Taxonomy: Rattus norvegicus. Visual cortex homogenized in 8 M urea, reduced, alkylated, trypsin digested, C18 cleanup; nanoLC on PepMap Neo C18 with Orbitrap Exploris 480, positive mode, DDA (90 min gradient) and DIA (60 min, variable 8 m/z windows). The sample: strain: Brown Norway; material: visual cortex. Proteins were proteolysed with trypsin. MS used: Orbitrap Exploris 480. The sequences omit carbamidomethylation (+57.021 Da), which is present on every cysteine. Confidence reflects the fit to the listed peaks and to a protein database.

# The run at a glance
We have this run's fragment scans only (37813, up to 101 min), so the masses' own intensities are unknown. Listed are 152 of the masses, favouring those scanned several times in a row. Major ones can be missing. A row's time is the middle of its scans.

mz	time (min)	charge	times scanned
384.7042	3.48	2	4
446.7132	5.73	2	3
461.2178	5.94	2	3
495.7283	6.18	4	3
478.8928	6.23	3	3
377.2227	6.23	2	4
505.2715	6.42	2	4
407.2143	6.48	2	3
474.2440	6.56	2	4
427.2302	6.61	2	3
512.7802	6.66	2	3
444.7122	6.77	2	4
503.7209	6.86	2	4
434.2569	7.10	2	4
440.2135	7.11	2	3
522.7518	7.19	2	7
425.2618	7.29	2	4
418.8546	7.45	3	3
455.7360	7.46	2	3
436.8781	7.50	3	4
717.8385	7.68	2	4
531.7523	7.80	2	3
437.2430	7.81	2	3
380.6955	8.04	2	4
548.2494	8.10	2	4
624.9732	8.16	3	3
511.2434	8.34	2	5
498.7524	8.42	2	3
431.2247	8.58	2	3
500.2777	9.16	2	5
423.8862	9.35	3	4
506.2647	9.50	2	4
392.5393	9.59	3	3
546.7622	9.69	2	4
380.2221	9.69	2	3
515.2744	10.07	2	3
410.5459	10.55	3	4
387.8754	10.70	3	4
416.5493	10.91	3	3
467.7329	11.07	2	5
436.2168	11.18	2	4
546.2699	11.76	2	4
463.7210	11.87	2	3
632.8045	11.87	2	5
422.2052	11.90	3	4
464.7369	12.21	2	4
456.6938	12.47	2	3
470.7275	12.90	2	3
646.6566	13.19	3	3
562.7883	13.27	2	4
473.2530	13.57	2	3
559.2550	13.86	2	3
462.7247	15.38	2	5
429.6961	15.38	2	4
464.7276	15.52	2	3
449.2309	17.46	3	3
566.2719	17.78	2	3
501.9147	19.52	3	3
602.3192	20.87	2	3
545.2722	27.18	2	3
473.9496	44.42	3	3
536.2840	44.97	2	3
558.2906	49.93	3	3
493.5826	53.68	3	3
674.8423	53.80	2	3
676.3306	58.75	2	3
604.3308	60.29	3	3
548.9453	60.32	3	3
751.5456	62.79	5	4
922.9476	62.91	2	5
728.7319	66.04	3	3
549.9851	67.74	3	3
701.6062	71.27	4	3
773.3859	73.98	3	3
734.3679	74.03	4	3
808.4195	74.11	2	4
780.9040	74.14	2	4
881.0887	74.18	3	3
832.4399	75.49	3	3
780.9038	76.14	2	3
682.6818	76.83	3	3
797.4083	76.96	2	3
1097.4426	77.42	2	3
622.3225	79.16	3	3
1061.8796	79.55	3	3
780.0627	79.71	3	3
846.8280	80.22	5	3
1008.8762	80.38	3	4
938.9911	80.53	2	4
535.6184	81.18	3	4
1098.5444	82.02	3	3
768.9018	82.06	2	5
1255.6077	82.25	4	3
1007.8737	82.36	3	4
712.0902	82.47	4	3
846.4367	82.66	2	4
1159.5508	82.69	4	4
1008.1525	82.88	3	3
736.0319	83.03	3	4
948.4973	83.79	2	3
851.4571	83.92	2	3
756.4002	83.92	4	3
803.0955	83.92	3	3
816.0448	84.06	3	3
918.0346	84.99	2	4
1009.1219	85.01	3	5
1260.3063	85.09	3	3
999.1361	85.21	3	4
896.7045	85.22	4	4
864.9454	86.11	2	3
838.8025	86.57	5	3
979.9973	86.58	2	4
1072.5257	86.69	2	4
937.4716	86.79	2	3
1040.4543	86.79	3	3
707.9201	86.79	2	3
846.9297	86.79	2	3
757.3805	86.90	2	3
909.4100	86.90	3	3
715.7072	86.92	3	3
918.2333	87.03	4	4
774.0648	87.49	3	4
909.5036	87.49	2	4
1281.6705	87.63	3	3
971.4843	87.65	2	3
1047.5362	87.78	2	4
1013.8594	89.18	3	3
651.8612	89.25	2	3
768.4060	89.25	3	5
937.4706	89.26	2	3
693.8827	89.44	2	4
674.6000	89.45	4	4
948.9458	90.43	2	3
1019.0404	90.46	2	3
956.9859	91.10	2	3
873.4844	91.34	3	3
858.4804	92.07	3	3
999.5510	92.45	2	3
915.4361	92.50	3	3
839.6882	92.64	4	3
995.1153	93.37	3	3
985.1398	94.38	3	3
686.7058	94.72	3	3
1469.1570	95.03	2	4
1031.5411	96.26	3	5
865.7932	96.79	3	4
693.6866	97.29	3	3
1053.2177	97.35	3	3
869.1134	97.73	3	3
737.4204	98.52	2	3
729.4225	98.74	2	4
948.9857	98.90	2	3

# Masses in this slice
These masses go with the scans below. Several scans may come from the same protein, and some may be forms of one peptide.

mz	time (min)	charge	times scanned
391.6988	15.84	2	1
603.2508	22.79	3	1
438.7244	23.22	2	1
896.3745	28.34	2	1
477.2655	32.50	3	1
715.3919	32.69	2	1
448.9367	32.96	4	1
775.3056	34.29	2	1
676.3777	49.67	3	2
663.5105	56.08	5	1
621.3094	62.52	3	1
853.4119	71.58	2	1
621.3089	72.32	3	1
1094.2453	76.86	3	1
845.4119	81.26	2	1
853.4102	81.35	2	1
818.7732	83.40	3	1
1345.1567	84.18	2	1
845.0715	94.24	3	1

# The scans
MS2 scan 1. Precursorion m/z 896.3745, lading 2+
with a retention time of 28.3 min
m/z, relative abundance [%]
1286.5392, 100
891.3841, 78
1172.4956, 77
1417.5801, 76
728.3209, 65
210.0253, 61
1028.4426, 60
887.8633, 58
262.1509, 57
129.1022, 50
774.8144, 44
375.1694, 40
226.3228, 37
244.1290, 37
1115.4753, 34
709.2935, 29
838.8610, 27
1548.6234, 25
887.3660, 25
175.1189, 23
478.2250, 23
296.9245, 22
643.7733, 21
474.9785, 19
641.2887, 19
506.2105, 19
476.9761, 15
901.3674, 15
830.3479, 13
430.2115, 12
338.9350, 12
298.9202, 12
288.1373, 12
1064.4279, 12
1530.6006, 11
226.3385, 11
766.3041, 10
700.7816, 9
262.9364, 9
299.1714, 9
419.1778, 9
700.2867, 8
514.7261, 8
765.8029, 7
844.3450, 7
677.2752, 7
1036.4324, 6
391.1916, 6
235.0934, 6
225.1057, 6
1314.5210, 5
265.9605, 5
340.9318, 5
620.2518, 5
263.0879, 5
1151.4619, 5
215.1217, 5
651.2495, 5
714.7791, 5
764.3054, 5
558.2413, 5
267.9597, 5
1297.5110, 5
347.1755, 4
Peptide: DKMMNGSHYSYSESR 99%
From: Parkinson disease protein 7 homolog (Park7, O88767)
Ion assignments: y1 = 175.1189; internal MM-CO = 235.0934; b2 = 244.1290; y2 = 262.1509; internal MM = 263.0879; a3 = 347.1755; b3 = 375.1694; y3 = 391.1916; y4 = 478.2250; b4 = 506.2105; y8++ = 514.7261; y9++ = 558.2413; b5 = 620.2518; y5 = 641.2887; y11++ = 643.7733; b6 = 677.2752; y12-H2O++ = 700.2867; y12-NH3++ = 700.7816; y12++ = 709.2935; y6 = 728.3209; b7 = 764.3054; b13++ = 765.8029; y13-NH3++ = 766.3041; y13++ = 774.8144; y14-NH3++ = 830.3479; y14++ = 838.8610; precursor-H2O++ = 887.3660; precursor-NH3++ = 887.8633; y7 = 891.3841; b8 = 901.3674; y8 = 1028.4426; a9 = 1036.4324; b9 = 1064.4279; y9 = 1115.4753; b10 = 1151.4619; y10 = 1172.4956; y11 = 1286.5392; b11 = 1314.5210; y12 = 1417.5801; b13 = 1530.6006; y13 = 1548.6234

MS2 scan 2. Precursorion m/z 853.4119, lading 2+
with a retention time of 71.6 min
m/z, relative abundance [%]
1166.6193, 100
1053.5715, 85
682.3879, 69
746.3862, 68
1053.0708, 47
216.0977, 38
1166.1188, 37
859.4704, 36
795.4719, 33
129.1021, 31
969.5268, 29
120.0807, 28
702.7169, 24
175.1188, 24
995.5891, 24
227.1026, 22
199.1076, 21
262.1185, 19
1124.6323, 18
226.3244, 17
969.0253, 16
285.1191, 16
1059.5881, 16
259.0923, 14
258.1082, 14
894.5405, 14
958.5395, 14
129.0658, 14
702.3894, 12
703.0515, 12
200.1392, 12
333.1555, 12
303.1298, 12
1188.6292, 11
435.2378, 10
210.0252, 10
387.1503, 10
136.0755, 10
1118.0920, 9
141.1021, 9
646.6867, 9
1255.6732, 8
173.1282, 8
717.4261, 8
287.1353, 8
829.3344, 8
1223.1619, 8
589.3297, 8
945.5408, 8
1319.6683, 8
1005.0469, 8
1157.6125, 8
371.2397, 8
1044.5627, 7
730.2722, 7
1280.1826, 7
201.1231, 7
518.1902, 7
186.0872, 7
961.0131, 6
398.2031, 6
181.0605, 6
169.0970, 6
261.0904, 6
Peptide: GAEEMETVIPVDIM[Oxidation]R 99%
From: Parkinson disease protein 7 homolog (Park7, O88767)
Ion assignments: b2 = 129.0658; y1 = 175.1188; b3 = 258.1082; y3-CH4SO = 371.2397; b4 = 387.1503; y3 = 435.2378; b5 = 518.1902; y6-CH4SO = 682.3879; b7-H2O = 730.2722; y6 = 746.3862; y7-CH4SO = 795.4719; b8-H2O = 829.3344; y7 = 859.4704; y8-CH4SO = 894.5405; y8 = 958.5395; y9-CH4SO = 995.5891; y9 = 1059.5881; y10-CH4SO = 1124.6323; y10 = 1188.6292; y11-CH4SO = 1255.6732; y11 = 1319.6683

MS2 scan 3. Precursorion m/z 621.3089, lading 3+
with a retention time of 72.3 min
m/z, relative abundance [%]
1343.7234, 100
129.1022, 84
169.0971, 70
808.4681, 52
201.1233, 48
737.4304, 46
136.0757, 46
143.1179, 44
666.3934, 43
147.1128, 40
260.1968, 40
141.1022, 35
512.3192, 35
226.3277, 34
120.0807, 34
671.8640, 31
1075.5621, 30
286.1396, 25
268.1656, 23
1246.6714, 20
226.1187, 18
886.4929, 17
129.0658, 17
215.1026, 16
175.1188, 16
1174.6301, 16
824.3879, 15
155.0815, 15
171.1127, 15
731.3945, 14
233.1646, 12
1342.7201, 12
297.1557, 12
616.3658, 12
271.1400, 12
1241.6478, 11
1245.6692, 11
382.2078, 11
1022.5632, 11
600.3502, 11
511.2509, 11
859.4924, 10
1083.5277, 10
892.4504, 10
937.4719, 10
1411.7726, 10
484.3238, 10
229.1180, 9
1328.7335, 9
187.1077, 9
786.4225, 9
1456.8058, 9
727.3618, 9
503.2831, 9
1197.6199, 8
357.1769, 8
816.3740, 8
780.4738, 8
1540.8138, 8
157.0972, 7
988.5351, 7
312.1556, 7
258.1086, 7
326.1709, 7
Compared with scan 2, this peptide measures about 156.10 Da heavier. The peaks in common include that scan's b2, b3 and y1.
Peptide: GAEEM[Oxidation]ETVIPVDIMRR 90%
From: Parkinson disease protein 7 homolog (Park7, O88767)
Ion assignments: b2 = 129.0658; y1 = 175.1188; b3 = 258.1086; y10++ = 600.3502; y7 = 886.4929; y11 = 1328.7335; y12-CH4SO = 1411.7726; y13-CH4SO = 1540.8138

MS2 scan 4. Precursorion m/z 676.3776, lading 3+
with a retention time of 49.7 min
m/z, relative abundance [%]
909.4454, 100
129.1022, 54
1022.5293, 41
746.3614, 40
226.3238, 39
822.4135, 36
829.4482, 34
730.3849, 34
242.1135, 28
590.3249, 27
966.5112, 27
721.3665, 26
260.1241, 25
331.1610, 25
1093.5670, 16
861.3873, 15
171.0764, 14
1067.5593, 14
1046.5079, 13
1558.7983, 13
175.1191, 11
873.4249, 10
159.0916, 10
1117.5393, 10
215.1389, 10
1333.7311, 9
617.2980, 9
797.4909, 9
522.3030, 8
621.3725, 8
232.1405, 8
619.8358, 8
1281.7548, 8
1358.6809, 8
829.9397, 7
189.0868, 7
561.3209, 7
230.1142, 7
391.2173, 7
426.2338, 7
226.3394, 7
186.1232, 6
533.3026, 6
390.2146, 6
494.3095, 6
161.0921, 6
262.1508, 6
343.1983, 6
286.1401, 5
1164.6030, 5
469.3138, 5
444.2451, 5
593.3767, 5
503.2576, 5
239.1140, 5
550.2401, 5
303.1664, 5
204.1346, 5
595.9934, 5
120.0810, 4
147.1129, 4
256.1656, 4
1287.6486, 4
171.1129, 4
Peptide: AGIKVTVAGLAGKDPVQCSR 90%
From: Parkinson disease protein 7 homolog (Park7, O88767)
Ion assignments: y1 = 175.1191; y2 = 262.1508; b5 = 469.3138; y4 = 550.2401; y17+++ = 595.9934; y6 = 746.3614; b9 = 797.4909; y7 = 861.3873; y9 = 1046.5079; y10 = 1117.5393; b14 = 1281.7548; y12 = 1287.6486; y13 = 1358.6809; y15 = 1558.7983
Looks chimeric with: LGITHVLNAAEGR (2+, m/z 675.88): b2 = 171.1129; y2 = 232.1405; y5 = 503.2576; b5 = 522.3030; y6 = 617.2980; b6 = 621.3725; y7 = 730.3849; y8 = 829.4482; y9 = 966.5112; y10 = 1067.5593

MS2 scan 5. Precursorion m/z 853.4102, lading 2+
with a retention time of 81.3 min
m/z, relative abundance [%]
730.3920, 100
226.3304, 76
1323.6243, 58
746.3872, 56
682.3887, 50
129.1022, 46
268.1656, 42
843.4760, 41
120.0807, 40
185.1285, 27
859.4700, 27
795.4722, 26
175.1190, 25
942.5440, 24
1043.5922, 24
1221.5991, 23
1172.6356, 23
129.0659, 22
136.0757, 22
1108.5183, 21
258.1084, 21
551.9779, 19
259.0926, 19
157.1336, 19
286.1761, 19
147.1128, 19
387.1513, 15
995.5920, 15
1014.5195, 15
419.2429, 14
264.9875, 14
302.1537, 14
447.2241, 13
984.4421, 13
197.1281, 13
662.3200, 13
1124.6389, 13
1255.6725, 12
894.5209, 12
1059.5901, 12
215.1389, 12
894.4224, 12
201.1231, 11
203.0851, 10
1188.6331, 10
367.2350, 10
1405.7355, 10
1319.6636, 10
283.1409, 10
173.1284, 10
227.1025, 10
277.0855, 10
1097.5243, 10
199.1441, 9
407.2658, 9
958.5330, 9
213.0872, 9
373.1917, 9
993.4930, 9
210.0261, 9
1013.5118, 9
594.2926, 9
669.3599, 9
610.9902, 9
Same precursor as scan 2, but 10 min later. A modification may sit on another residue here, which would move the fragments between the two sites. The peaks in common include scan 2's b2, b3, b4, y1 and y11.
Peptide: GAEEM[Oxidation]ETVIPVDIMR 99%
From: Parkinson disease protein 7 homolog (Park7, O88767)
Ion assignments: b2 = 129.0659; y1 = 175.1190; b3 = 258.1084; b4 = 387.1513; y3 = 419.2429; y6 = 730.3920; y7 = 843.4760; y8 = 942.5440; y9 = 1043.5922; y10 = 1172.6356; y11-CH4SO = 1255.6725; y11 = 1319.6636
Looks chimeric with: AMVALIDVFHQYSGR (2+, m/z 853.94): b2 = 203.0851; b3 = 302.1537; b4 = 373.1917; y7 = 894.4224; y8 = 993.4930; y9 = 1108.5183; y10 = 1221.5991

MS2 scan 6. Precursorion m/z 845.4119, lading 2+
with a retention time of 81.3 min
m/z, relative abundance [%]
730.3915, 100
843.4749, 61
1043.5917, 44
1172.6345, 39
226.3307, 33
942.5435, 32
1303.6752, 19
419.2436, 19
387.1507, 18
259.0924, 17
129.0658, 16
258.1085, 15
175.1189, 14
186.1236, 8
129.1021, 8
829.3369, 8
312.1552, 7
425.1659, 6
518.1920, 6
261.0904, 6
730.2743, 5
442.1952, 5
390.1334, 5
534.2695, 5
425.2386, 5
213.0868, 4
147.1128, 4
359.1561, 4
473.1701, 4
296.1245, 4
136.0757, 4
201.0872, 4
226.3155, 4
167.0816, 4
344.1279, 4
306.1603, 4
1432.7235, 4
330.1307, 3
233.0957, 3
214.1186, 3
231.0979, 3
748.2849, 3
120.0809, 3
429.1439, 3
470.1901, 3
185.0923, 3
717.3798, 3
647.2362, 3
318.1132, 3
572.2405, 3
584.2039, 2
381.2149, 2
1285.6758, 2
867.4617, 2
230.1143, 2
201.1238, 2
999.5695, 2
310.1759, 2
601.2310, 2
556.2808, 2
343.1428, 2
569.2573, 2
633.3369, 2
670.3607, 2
Relative to scan 5, this peptide measures about 16.00 Da lighter. Shared peaks include scan 5's b4, y1, y3, y6, y7, y8, y9 and y10. Shifted by that mass: scan 5's y11 to 1303.6752.
Peptide: GAEEMETVIPVDIMR 99%
From: Parkinson disease protein 7 homolog (Park7, O88767)
Ion assignments: b2 = 129.0658; y1 = 175.1189; internal AE = 201.0872; internal TV = 201.1238; internal ET-H2O = 213.0868; a3 = 230.1143; internal ET = 231.0979; internal EM-CO = 233.0957; b3 = 258.1085; internal EE = 259.0924; internal EM = 261.0904; y2 = 306.1603; internal PVD = 312.1552; internal AEE = 330.1307; a4 = 359.1561; b4 = 387.1507; internal EEM = 390.1334; y3 = 419.2436; internal IPVD = 425.2386; b5 = 518.1920; y4 = 534.2695; internal PVDIM = 556.2808; y5 = 633.3369; b6 = 647.2362; b7-H2O = 730.2743; y6 = 730.3915; b7 = 748.2849; b8-H2O = 829.3369; y7 = 843.4749; y8 = 942.5435; y9 = 1043.5917; y10 = 1172.6345; y11-H2O = 1285.6758; y11 = 1303.6752; y12 = 1432.7235

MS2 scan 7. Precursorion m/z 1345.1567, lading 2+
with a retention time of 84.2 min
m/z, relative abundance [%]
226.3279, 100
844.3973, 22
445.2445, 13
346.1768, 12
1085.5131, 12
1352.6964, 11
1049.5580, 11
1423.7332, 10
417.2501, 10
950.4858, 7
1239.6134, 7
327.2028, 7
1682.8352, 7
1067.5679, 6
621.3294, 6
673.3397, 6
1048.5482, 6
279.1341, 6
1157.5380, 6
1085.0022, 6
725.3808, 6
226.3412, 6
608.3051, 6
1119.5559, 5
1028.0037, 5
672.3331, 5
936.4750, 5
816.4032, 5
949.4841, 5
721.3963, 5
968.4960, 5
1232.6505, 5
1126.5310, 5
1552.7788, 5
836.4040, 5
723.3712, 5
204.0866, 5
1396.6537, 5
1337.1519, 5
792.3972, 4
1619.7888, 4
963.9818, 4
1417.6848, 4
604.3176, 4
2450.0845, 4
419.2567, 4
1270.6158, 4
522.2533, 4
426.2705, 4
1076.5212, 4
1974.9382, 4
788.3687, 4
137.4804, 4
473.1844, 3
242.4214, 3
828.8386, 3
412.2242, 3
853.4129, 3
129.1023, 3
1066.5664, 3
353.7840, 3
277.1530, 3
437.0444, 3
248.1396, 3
Peptide: RAAGEVMEPANLLAEEKDEDLLFE 90%
From: V-type proton ATPase subunit D (Atp6v1d, A0A8I6A161)
Ion assignments: a8 = 816.4032; b8 = 844.3973; b20++ = 1085.0022; b20++ 13C = 1085.5131; b11 = 1126.5310; b12 = 1239.6134; b13 = 1352.6964; b14 = 1423.7332; b15 = 1552.7788; y17 = 1974.9382

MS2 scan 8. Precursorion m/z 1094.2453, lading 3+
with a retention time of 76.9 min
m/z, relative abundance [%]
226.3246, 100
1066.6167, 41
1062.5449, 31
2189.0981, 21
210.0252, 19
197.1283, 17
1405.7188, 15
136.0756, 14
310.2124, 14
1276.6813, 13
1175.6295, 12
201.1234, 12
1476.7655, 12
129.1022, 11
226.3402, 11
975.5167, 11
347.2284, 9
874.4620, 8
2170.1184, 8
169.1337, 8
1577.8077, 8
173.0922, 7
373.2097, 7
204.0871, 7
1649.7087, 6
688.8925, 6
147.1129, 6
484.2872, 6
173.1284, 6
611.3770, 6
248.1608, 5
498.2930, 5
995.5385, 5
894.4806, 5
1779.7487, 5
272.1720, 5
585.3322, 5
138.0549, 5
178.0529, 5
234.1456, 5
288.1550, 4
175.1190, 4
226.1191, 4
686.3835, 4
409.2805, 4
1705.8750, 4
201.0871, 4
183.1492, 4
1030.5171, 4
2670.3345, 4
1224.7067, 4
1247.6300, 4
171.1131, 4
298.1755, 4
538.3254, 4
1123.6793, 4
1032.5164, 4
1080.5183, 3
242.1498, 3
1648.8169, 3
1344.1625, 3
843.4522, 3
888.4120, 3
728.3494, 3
Peptide: SLSPIIGKDVLTSTYGATAETLSTSTTTHVTK 99%
From: Band 4.1-like protein 1 (Epb41l1, Q9WTP0)
Ion assignments: y1-H2O = 129.1022; imm Y = 136.0756; y1 = 147.1129; a2 = 173.1284; b2 = 201.1234; y2 = 248.1608; b3 = 288.1550; internal LSP = 298.1755; y3 = 347.2284; y4 = 484.2872; b5 = 498.2930; y5 = 585.3322; b6 = 611.3770; y6 = 686.3835; b17-H2O++ = 843.4522; y8 = 874.4620; b9-NH3 = 894.4806; y9 = 975.5167; y10 = 1062.5449; b11 = 1123.6793; y11 = 1175.6295; b12 = 1224.7067; y12 = 1276.6813; y13 = 1405.7188; y14 = 1476.7655; y15 = 1577.8077; y16 = 1648.8169; y17 = 1705.8750; y26 = 2670.3345

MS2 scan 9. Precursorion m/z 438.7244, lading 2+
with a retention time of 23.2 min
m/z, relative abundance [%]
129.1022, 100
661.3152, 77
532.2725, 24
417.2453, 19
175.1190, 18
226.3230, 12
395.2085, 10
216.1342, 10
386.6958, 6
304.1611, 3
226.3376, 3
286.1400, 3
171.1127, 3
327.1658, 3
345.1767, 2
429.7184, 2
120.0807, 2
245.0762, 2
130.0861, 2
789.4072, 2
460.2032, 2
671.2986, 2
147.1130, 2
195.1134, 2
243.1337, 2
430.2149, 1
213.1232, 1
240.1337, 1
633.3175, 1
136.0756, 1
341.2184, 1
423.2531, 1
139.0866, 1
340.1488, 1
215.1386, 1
Peptide: SKEDLER 70%; else something unlisted 30%
Ion assignments: y1 = 175.1190; internal LE-CO = 215.1386; b2 = 216.1342; internal LE = 243.1337; internal ED = 245.0762; y2 = 304.1611; b3-H2O = 327.1658; b3 = 345.1767; y6-NH3++ = 386.6958; y6++ = 395.2085; y3 = 417.2453; precursor-H2O++ = 429.7184; precursor-NH3++ = 430.2149; b4 = 460.2032; y4 = 532.2725; y5 = 661.3152; y6 = 789.4072

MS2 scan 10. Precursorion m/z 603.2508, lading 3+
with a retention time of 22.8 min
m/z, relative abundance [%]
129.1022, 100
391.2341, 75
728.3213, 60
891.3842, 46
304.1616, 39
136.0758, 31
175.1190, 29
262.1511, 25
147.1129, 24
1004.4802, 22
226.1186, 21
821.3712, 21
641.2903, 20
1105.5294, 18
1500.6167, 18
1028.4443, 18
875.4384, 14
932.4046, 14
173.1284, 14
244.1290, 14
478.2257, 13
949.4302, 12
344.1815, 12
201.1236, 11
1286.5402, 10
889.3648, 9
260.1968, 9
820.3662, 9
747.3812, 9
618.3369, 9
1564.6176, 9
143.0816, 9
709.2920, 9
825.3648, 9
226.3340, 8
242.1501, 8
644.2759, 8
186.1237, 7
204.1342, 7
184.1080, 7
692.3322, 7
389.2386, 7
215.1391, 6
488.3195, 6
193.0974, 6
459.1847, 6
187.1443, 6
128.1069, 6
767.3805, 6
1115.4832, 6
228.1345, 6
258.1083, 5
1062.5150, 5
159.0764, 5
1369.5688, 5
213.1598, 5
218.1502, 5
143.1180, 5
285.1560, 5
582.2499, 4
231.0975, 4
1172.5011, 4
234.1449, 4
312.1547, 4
Compared with scan 1, the neutral mass is about 16.00 Da heavier. The peaks in common include scan 1's y4, y5, y6, y7, y8, y9, y10 and y11. Shifted by that mass: scan 1's y13 to 1564.6176.
Peptide: DKM[Oxidation]MNGSHYSYSESR 85%; else DKMM[Oxidation]NGSHYSYSESR 15%
The doubt is over which residue is modified.
From: Parkinson disease protein 7 homolog (Park7, O88767)
Ion assignments under the best match: imm Y = 136.0758; y1 = 175.1190; b2-H2O = 226.1186; b2 = 244.1290; y2 = 262.1511; b8++ = 459.1847; y4 = 478.2257; y5 = 641.2903; y6 = 728.3213; y7 = 891.3842; y8 = 1028.4443; y9 = 1115.4832; y10 = 1172.5011; y11 = 1286.5402; y13-CH4SO = 1500.6167; y13 = 1564.6176

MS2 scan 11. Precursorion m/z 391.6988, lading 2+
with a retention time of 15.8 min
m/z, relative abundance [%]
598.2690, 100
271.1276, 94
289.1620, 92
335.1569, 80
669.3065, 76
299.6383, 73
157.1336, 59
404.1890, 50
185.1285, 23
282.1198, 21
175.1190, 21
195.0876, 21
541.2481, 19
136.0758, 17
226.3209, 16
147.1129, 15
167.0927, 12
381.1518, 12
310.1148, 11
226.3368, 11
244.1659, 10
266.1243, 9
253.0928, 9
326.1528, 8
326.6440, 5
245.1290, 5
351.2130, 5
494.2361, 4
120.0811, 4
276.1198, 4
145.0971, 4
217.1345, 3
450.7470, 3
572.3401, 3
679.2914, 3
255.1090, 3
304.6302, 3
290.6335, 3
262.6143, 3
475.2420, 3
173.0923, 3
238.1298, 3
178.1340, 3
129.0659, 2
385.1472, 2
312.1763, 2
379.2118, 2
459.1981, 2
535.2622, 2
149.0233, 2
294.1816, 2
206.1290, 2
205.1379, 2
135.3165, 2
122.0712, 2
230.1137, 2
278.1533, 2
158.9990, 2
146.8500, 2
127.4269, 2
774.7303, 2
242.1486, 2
Peptide: HGADINR 90%
From: RCG45481, isoform CRA_a (Asb6, A6JU06)
Ion assignments: a2 = 167.0927; y1 = 175.1190; b2 = 195.0876; a3 = 238.1298; b3 = 266.1243; y2 = 289.1620; b4 = 381.1518; b5 = 494.2361

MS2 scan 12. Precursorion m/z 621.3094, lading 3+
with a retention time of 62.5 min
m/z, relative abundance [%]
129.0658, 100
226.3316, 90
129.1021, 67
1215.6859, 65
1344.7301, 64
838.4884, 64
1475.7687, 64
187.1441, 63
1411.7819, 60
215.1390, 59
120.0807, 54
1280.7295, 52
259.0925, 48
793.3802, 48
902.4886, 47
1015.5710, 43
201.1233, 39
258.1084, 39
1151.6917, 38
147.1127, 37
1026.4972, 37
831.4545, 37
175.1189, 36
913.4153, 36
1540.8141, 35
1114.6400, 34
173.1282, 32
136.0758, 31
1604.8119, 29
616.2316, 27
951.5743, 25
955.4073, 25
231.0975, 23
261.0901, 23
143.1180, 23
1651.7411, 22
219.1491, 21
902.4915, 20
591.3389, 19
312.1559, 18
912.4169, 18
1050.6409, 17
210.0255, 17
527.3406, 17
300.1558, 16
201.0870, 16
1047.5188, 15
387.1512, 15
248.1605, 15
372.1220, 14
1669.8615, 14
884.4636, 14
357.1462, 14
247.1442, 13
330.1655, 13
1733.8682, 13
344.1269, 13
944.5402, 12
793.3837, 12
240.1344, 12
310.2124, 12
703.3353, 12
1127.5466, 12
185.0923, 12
Same precursor as scan 3, but 10 min earlier. A modification may sit on another residue here, which would move the fragments between the two sites. The peaks in common include scan 3's b2, b3 and y1.
Peptide: GAEEMETVIPVDIM[Oxidation]RR 99%
From: Parkinson disease protein 7 homolog (Park7, O88767)
Ion assignments: b2 = 129.0658; y1 = 175.1189; b3 = 258.1084; internal VIP = 310.2124; internal PVD = 312.1559; internal ETV = 330.1655; b4 = 387.1512; y4-CH4SO = 527.3406; y4 = 591.3389; y7-CH4SO = 838.4884; y7 = 902.4886; y8-CH4SO = 951.5743; y8 = 1015.5710; y9-CH4SO = 1050.6409; y9 = 1114.6400; y10-CH4SO = 1151.6917; y10 = 1215.6859; y11-CH4SO = 1280.7295; y11 = 1344.7301; y12 = 1475.7687; y13-CH4SO = 1540.8141; y13 = 1604.8119; y14-CH4SO = 1669.8615; y14 = 1733.8682

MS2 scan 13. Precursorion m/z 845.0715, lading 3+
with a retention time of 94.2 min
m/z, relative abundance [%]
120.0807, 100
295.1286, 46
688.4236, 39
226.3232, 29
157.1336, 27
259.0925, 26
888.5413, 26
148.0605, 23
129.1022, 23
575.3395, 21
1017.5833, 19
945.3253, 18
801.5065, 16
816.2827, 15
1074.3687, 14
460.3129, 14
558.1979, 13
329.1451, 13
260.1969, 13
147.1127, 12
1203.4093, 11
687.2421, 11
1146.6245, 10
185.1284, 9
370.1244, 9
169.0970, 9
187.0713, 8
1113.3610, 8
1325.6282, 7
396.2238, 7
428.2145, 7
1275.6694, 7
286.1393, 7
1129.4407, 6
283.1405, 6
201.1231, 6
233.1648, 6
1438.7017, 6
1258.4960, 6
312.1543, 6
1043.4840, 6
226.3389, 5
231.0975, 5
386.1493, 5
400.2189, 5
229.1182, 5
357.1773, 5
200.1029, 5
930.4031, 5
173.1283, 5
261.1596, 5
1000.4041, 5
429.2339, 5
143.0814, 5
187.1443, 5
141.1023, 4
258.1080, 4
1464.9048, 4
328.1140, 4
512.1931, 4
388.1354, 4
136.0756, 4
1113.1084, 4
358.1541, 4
Peptide: AAGEVMEPANLLAEEKDEDLLFE 90%
From: V-type proton ATPase subunit D (Atp6v1d, A0A8I6A161)
Ion assignments: imm F = 120.0807; b2 = 143.0814; y1 = 148.0605; b3 = 200.1029; internal AGE = 258.1080; internal PAN = 283.1405; internal GEV = 286.1393; y2 = 295.1286; b4 = 329.1451; internal AGEV = 357.1773; internal PANL = 396.2238; a5 = 400.2189; b5 = 428.2145
Looks chimeric with: AIPAGCGDEEEEEEESILDTVLK (3+, m/z 845.05): y1 = 147.1127; b2 = 185.1284; y2 = 260.1969; y4 = 460.3129; y5 = 575.3395; y6 = 688.4236; y7 = 801.5065; y8 = 888.5413; b10 = 1000.4041; y9 = 1017.5833; b11 = 1129.4407; y10 = 1146.6245; b12 = 1258.4960; y11 = 1275.6694

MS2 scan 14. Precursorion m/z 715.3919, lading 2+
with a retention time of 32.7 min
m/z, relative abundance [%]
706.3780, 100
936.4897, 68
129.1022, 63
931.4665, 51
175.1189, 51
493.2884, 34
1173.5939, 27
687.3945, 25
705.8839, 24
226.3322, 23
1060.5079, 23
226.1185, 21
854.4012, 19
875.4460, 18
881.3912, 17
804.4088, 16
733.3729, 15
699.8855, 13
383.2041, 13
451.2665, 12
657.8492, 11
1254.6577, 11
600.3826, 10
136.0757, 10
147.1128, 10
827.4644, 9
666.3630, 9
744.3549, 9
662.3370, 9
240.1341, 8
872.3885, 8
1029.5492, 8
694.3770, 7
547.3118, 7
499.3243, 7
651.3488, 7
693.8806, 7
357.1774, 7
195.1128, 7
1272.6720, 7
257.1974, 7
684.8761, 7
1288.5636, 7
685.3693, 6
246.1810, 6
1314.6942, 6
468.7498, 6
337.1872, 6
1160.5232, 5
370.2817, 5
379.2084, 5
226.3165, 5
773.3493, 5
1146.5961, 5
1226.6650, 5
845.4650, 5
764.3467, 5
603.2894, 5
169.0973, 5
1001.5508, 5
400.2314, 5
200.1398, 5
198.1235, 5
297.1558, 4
Peptide: KKIEPEAMLQSR 90%
From: Band 4.1-like protein 1 (Epb41l1, Q9WTP0)
Ion assignments: y1 = 175.1189; b2 = 257.1974; b3 = 370.2817; b4 = 499.3243; y11++ = 651.3488; y8 = 931.4665; y9 = 1060.5079; y10 = 1173.5939
Looks chimeric with: KAEGAGTEEEGTQKESEPQAAADATEVK (4+, m/z 716.09): y1 = 147.1128; b2 = 200.1398; y2 = 246.1810; y5 = 547.3118; y6 = 662.3370; y7 = 733.3729; b8 = 744.3549; y8 = 804.4088; y9 = 875.4460; b13 = 1288.5636

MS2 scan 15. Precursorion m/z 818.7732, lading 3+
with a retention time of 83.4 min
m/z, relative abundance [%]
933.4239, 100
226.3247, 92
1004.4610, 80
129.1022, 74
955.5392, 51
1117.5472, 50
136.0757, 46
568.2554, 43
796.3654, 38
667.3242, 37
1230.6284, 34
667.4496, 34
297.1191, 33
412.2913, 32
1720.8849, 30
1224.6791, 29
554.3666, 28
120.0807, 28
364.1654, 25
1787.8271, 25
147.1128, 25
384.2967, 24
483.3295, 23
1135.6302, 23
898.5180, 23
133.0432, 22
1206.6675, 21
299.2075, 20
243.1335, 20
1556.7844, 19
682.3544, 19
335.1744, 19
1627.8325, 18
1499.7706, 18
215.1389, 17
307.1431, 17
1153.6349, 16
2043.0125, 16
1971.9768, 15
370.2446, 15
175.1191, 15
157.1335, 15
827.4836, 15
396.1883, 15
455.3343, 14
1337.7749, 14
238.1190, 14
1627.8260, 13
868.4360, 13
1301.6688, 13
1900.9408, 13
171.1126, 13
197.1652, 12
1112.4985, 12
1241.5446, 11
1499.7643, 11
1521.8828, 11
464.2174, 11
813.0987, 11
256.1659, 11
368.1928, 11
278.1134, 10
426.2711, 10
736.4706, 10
Peptide: KGLIAAICAGPTALLAHEVGFGCK 99%
From: Parkinson disease protein 7 homolog (Park7, O88767)
Ion assignments: imm F = 120.0807; y1-H2O = 129.1022; imm C(cam) = 133.0432; y1 = 147.1128; internal GL = 171.1126; internal IAA = 256.1659; b3 = 299.2075; y2 = 307.1431; y3 = 364.1654; a4 = 384.2967; b4 = 412.2913; a5 = 455.3343; b5 = 483.3295; b6 = 554.3666; y5 = 568.2554; y6 = 667.3242; b7 = 667.4496; y7 = 796.3654; precursor-NH3+++ = 813.0987; b8 = 827.4836; b9 = 898.5180; y8 = 933.4239; b10 = 955.5392; y9 = 1004.4610; y10 = 1117.5472; b12-H2O = 1135.6302; b12 = 1153.6349; b13-H2O = 1206.6675; b13 = 1224.6791; y11 = 1230.6284; y12 = 1301.6688; y14 = 1499.7706; b16 = 1521.8828; y15 = 1556.7844; y16 = 1627.8260; y18 = 1900.9408; y19 = 1971.9768; y20 = 2043.0125

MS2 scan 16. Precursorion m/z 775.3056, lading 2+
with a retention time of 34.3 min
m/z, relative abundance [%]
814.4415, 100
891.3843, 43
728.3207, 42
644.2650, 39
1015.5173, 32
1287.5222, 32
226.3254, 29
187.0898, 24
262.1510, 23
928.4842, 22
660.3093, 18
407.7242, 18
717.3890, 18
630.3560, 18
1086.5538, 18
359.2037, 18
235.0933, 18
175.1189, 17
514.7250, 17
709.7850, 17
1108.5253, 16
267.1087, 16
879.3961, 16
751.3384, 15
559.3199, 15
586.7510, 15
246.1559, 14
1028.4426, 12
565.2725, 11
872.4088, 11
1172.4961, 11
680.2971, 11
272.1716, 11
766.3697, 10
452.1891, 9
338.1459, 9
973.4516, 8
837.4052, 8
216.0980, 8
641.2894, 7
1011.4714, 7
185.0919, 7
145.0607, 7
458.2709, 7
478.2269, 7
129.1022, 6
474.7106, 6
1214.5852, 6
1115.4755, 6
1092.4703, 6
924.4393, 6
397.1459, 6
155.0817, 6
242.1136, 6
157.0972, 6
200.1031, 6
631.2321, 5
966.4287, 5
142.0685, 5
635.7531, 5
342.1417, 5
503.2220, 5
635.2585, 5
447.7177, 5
Compared with scan 1, this peptide measures about 242.14 Da lighter. Shared peaks include scan 1's y4, y5, y6, y7, y8, y8++, y9 and y10.
Peptide: MMN[Deamidated]GSHYSYSESR 99%
From: Parkinson disease protein 7 homolog (Park7, O88767)
Ion assignments: y1 = 175.1189; a2 = 235.0933; y2 = 262.1510; internal N[Deamidated]GSH = 397.1459; y4 = 478.2269; y8++ = 514.7250; y10++ = 586.7510; y11-H2O++ = 635.2585; y11-NH3++ = 635.7531; y5 = 641.2894; y11++ = 644.2650; y12++ = 709.7850; y6 = 728.3207; y7 = 891.3843; y8 = 1028.4426; y9 = 1115.4755; y10 = 1172.4961; y11 = 1287.5222

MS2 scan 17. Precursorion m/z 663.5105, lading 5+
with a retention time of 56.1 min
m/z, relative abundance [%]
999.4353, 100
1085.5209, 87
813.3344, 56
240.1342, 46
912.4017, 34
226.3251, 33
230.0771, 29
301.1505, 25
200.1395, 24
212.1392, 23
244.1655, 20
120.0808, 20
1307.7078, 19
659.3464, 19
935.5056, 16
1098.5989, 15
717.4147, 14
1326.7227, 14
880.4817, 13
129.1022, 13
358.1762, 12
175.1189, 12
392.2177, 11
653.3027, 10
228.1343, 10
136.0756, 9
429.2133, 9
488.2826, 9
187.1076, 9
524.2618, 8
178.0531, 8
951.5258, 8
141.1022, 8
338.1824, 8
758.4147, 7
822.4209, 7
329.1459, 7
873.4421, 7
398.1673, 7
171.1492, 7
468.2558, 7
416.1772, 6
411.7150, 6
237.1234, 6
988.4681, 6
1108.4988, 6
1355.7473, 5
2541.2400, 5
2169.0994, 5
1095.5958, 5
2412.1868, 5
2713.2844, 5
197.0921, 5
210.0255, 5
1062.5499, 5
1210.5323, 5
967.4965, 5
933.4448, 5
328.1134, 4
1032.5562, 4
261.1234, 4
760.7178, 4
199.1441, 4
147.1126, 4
Peptide: APESDTGDEDQDQERDAVFLKDNHLAIER 90%
From: Band 4.1-like protein 1 (Epb41l1, Q9WTP0)
Ion assignments: imm F = 120.0808; a2 = 141.1022; y1 = 175.1189; y4 = 488.2826; y8 = 967.4965; y9 = 1095.5958; y11 = 1355.7473; y18 = 2169.0994; y20 = 2412.1868; y21 = 2541.2400; y23 = 2713.2844
Looks chimeric with: GGDVSVCEWYR (2+, m/z 664.29): b3 = 230.0771; b4 = 329.1459; y2 = 338.1824; b5 = 416.1772; y3 = 524.2618; y4 = 653.3027; y5 = 813.3344; y6 = 912.4017; y7 = 999.4353

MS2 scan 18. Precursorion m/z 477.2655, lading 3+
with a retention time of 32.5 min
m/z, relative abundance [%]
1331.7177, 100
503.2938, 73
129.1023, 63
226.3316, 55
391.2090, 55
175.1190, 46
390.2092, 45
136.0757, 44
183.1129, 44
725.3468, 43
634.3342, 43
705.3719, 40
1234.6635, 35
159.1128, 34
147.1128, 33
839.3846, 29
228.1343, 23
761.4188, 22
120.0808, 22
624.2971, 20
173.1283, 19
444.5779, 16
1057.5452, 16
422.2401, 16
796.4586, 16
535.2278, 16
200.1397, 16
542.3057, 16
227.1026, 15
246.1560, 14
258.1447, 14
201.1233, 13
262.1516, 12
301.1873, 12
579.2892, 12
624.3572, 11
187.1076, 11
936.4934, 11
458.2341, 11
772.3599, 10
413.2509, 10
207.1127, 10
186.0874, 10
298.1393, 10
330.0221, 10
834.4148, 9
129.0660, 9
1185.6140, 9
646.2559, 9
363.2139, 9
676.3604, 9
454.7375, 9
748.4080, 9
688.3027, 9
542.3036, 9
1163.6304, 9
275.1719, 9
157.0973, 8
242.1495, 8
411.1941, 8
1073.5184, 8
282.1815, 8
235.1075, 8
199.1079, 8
Peptide: KKIEPEAMLQSR 99%
From: Band 4.1-like protein 1 (Epb41l1, Q9WTP0)
Ion assignments: b2++ = 129.1023; y1 = 175.1190; y2 = 262.1516; internal PEA = 298.1393; b6++ = 363.2139; y3 = 390.2092; y4 = 503.2938; y5 = 634.3342; y6 = 705.3719; b7 = 796.4586; y7 = 834.4148
Looks chimeric with: LNTSDFQK (2+, m/z 476.74): y1 = 147.1128; b2 = 228.1343; y2 = 275.1719; y3 = 422.2401; y5 = 624.2971; y6 = 725.3468; y7 = 839.3846

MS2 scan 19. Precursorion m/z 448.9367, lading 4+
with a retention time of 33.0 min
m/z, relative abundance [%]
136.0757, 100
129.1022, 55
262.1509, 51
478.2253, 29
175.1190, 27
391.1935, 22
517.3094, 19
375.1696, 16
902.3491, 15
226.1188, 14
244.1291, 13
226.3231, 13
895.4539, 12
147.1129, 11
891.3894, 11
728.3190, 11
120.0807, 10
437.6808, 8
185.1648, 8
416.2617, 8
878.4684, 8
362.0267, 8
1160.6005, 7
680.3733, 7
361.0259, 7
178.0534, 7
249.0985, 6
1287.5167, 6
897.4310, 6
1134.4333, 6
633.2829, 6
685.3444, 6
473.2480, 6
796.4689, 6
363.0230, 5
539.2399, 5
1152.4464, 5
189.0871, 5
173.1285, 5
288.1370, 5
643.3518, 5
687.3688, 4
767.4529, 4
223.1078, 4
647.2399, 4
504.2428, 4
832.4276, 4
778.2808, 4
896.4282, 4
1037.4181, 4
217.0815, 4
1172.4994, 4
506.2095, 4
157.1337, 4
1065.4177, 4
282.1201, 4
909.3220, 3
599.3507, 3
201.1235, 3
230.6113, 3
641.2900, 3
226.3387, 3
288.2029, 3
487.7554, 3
Compared with scan 1, the neutral mass is about 0.98 Da heavier. Shared peaks include scan 1's y1, y2, y3, y4, y5, y6, y7 and y10. Shifted by that mass: scan 1's b8 to 902.3491, b9 to 1065.4177, b10 to 1152.4464, y11 to 1287.5167.
Peptide: DKMMN[Deamidated]GSHYSYSESR 95%
From: Parkinson disease protein 7 homolog (Park7, O88767)
Ion assignments: imm Y = 136.0757; y1 = 175.1190; internal SE-CO = 189.0871; internal SE = 217.0815; b2-H2O = 226.1188; y4-H2O++ = 230.6113; b2 = 244.1291; y2 = 262.1509; internal GSH = 282.1201; b3 = 375.1696; y3 = 391.1935; y7-NH3++ = 437.6808; y4 = 478.2253; b4 = 506.2095; y5 = 641.2900; y6 = 728.3190; y7 = 891.3894; b8 = 902.3491; a9 = 1037.4181; b9 = 1065.4177; b10-H2O = 1134.4333; b10 = 1152.4464; y10 = 1172.4994; y11 = 1287.5167

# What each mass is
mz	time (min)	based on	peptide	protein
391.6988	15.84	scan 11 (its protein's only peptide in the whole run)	HGADINR	Asb6 (rests on one peptide)
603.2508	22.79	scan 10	DKM[Oxidation]MNGSHYSYSESR (site uncertain)	Park7
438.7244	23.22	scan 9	SKEDLER (uncertain)	-
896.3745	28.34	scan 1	DKMMNGSHYSYSESR	Park7
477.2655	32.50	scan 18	KKIEPEAMLQSR	Epb41l1
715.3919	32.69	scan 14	KKIEPEAMLQSR	Epb41l1
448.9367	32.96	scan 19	DKMMN[Deamidated]GSHYSYSESR	Park7
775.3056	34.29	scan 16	MMN[Deamidated]GSHYSYSESR	Park7
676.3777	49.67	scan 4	AGIKVTVAGLAGKDPVQCSR	Park7
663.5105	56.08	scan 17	APESDTGDEDQDQERDAVFLKDNHLAIER	Epb41l1
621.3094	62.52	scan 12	GAEEMETVIPVDIM[Oxidation]RR	Park7
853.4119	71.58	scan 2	GAEEMETVIPVDIM[Oxidation]R	Park7
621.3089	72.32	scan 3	GAEEM[Oxidation]ETVIPVDIMRR	Park7
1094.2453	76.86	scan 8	SLSPIIGKDVLTSTYGATAETLSTSTTTHVTK	Epb41l1
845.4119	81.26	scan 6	GAEEMETVIPVDIMR	Park7
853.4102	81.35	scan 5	GAEEM[Oxidation]ETVIPVDIMR	Park7
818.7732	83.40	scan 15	KGLIAAICAGPTALLAHEVGFGCK	Park7
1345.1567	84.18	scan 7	RAAGEVMEPANLLAEEKDEDLLFE	Atp6v1d
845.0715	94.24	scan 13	AAGEVMEPANLLAEEKDEDLLFE	Atp6v1d

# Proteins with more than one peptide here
- Scans 1, 2, 3, 4, 5, 6, 10, 12, 15, 16 and 19: 6 peptides of Parkinson disease protein 7 homolog (Park7, O88767). These scans cover residues 13-48, 99-122 and 131-145 of its 189 residues.
- Scans 7 and 13: 2 peptides of V-type proton ATPase subunit D (Atp6v1d, A0A8I6A161). These scans cover residues 224-247 of its 247 residues.
- Scans 8, 14, 17 and 18: 3 peptides of Band 4.1-like protein 1 (Epb41l1, Q9WTP0). These scans cover residues 575-603, 708-719 and 780-811 of its 879 residues.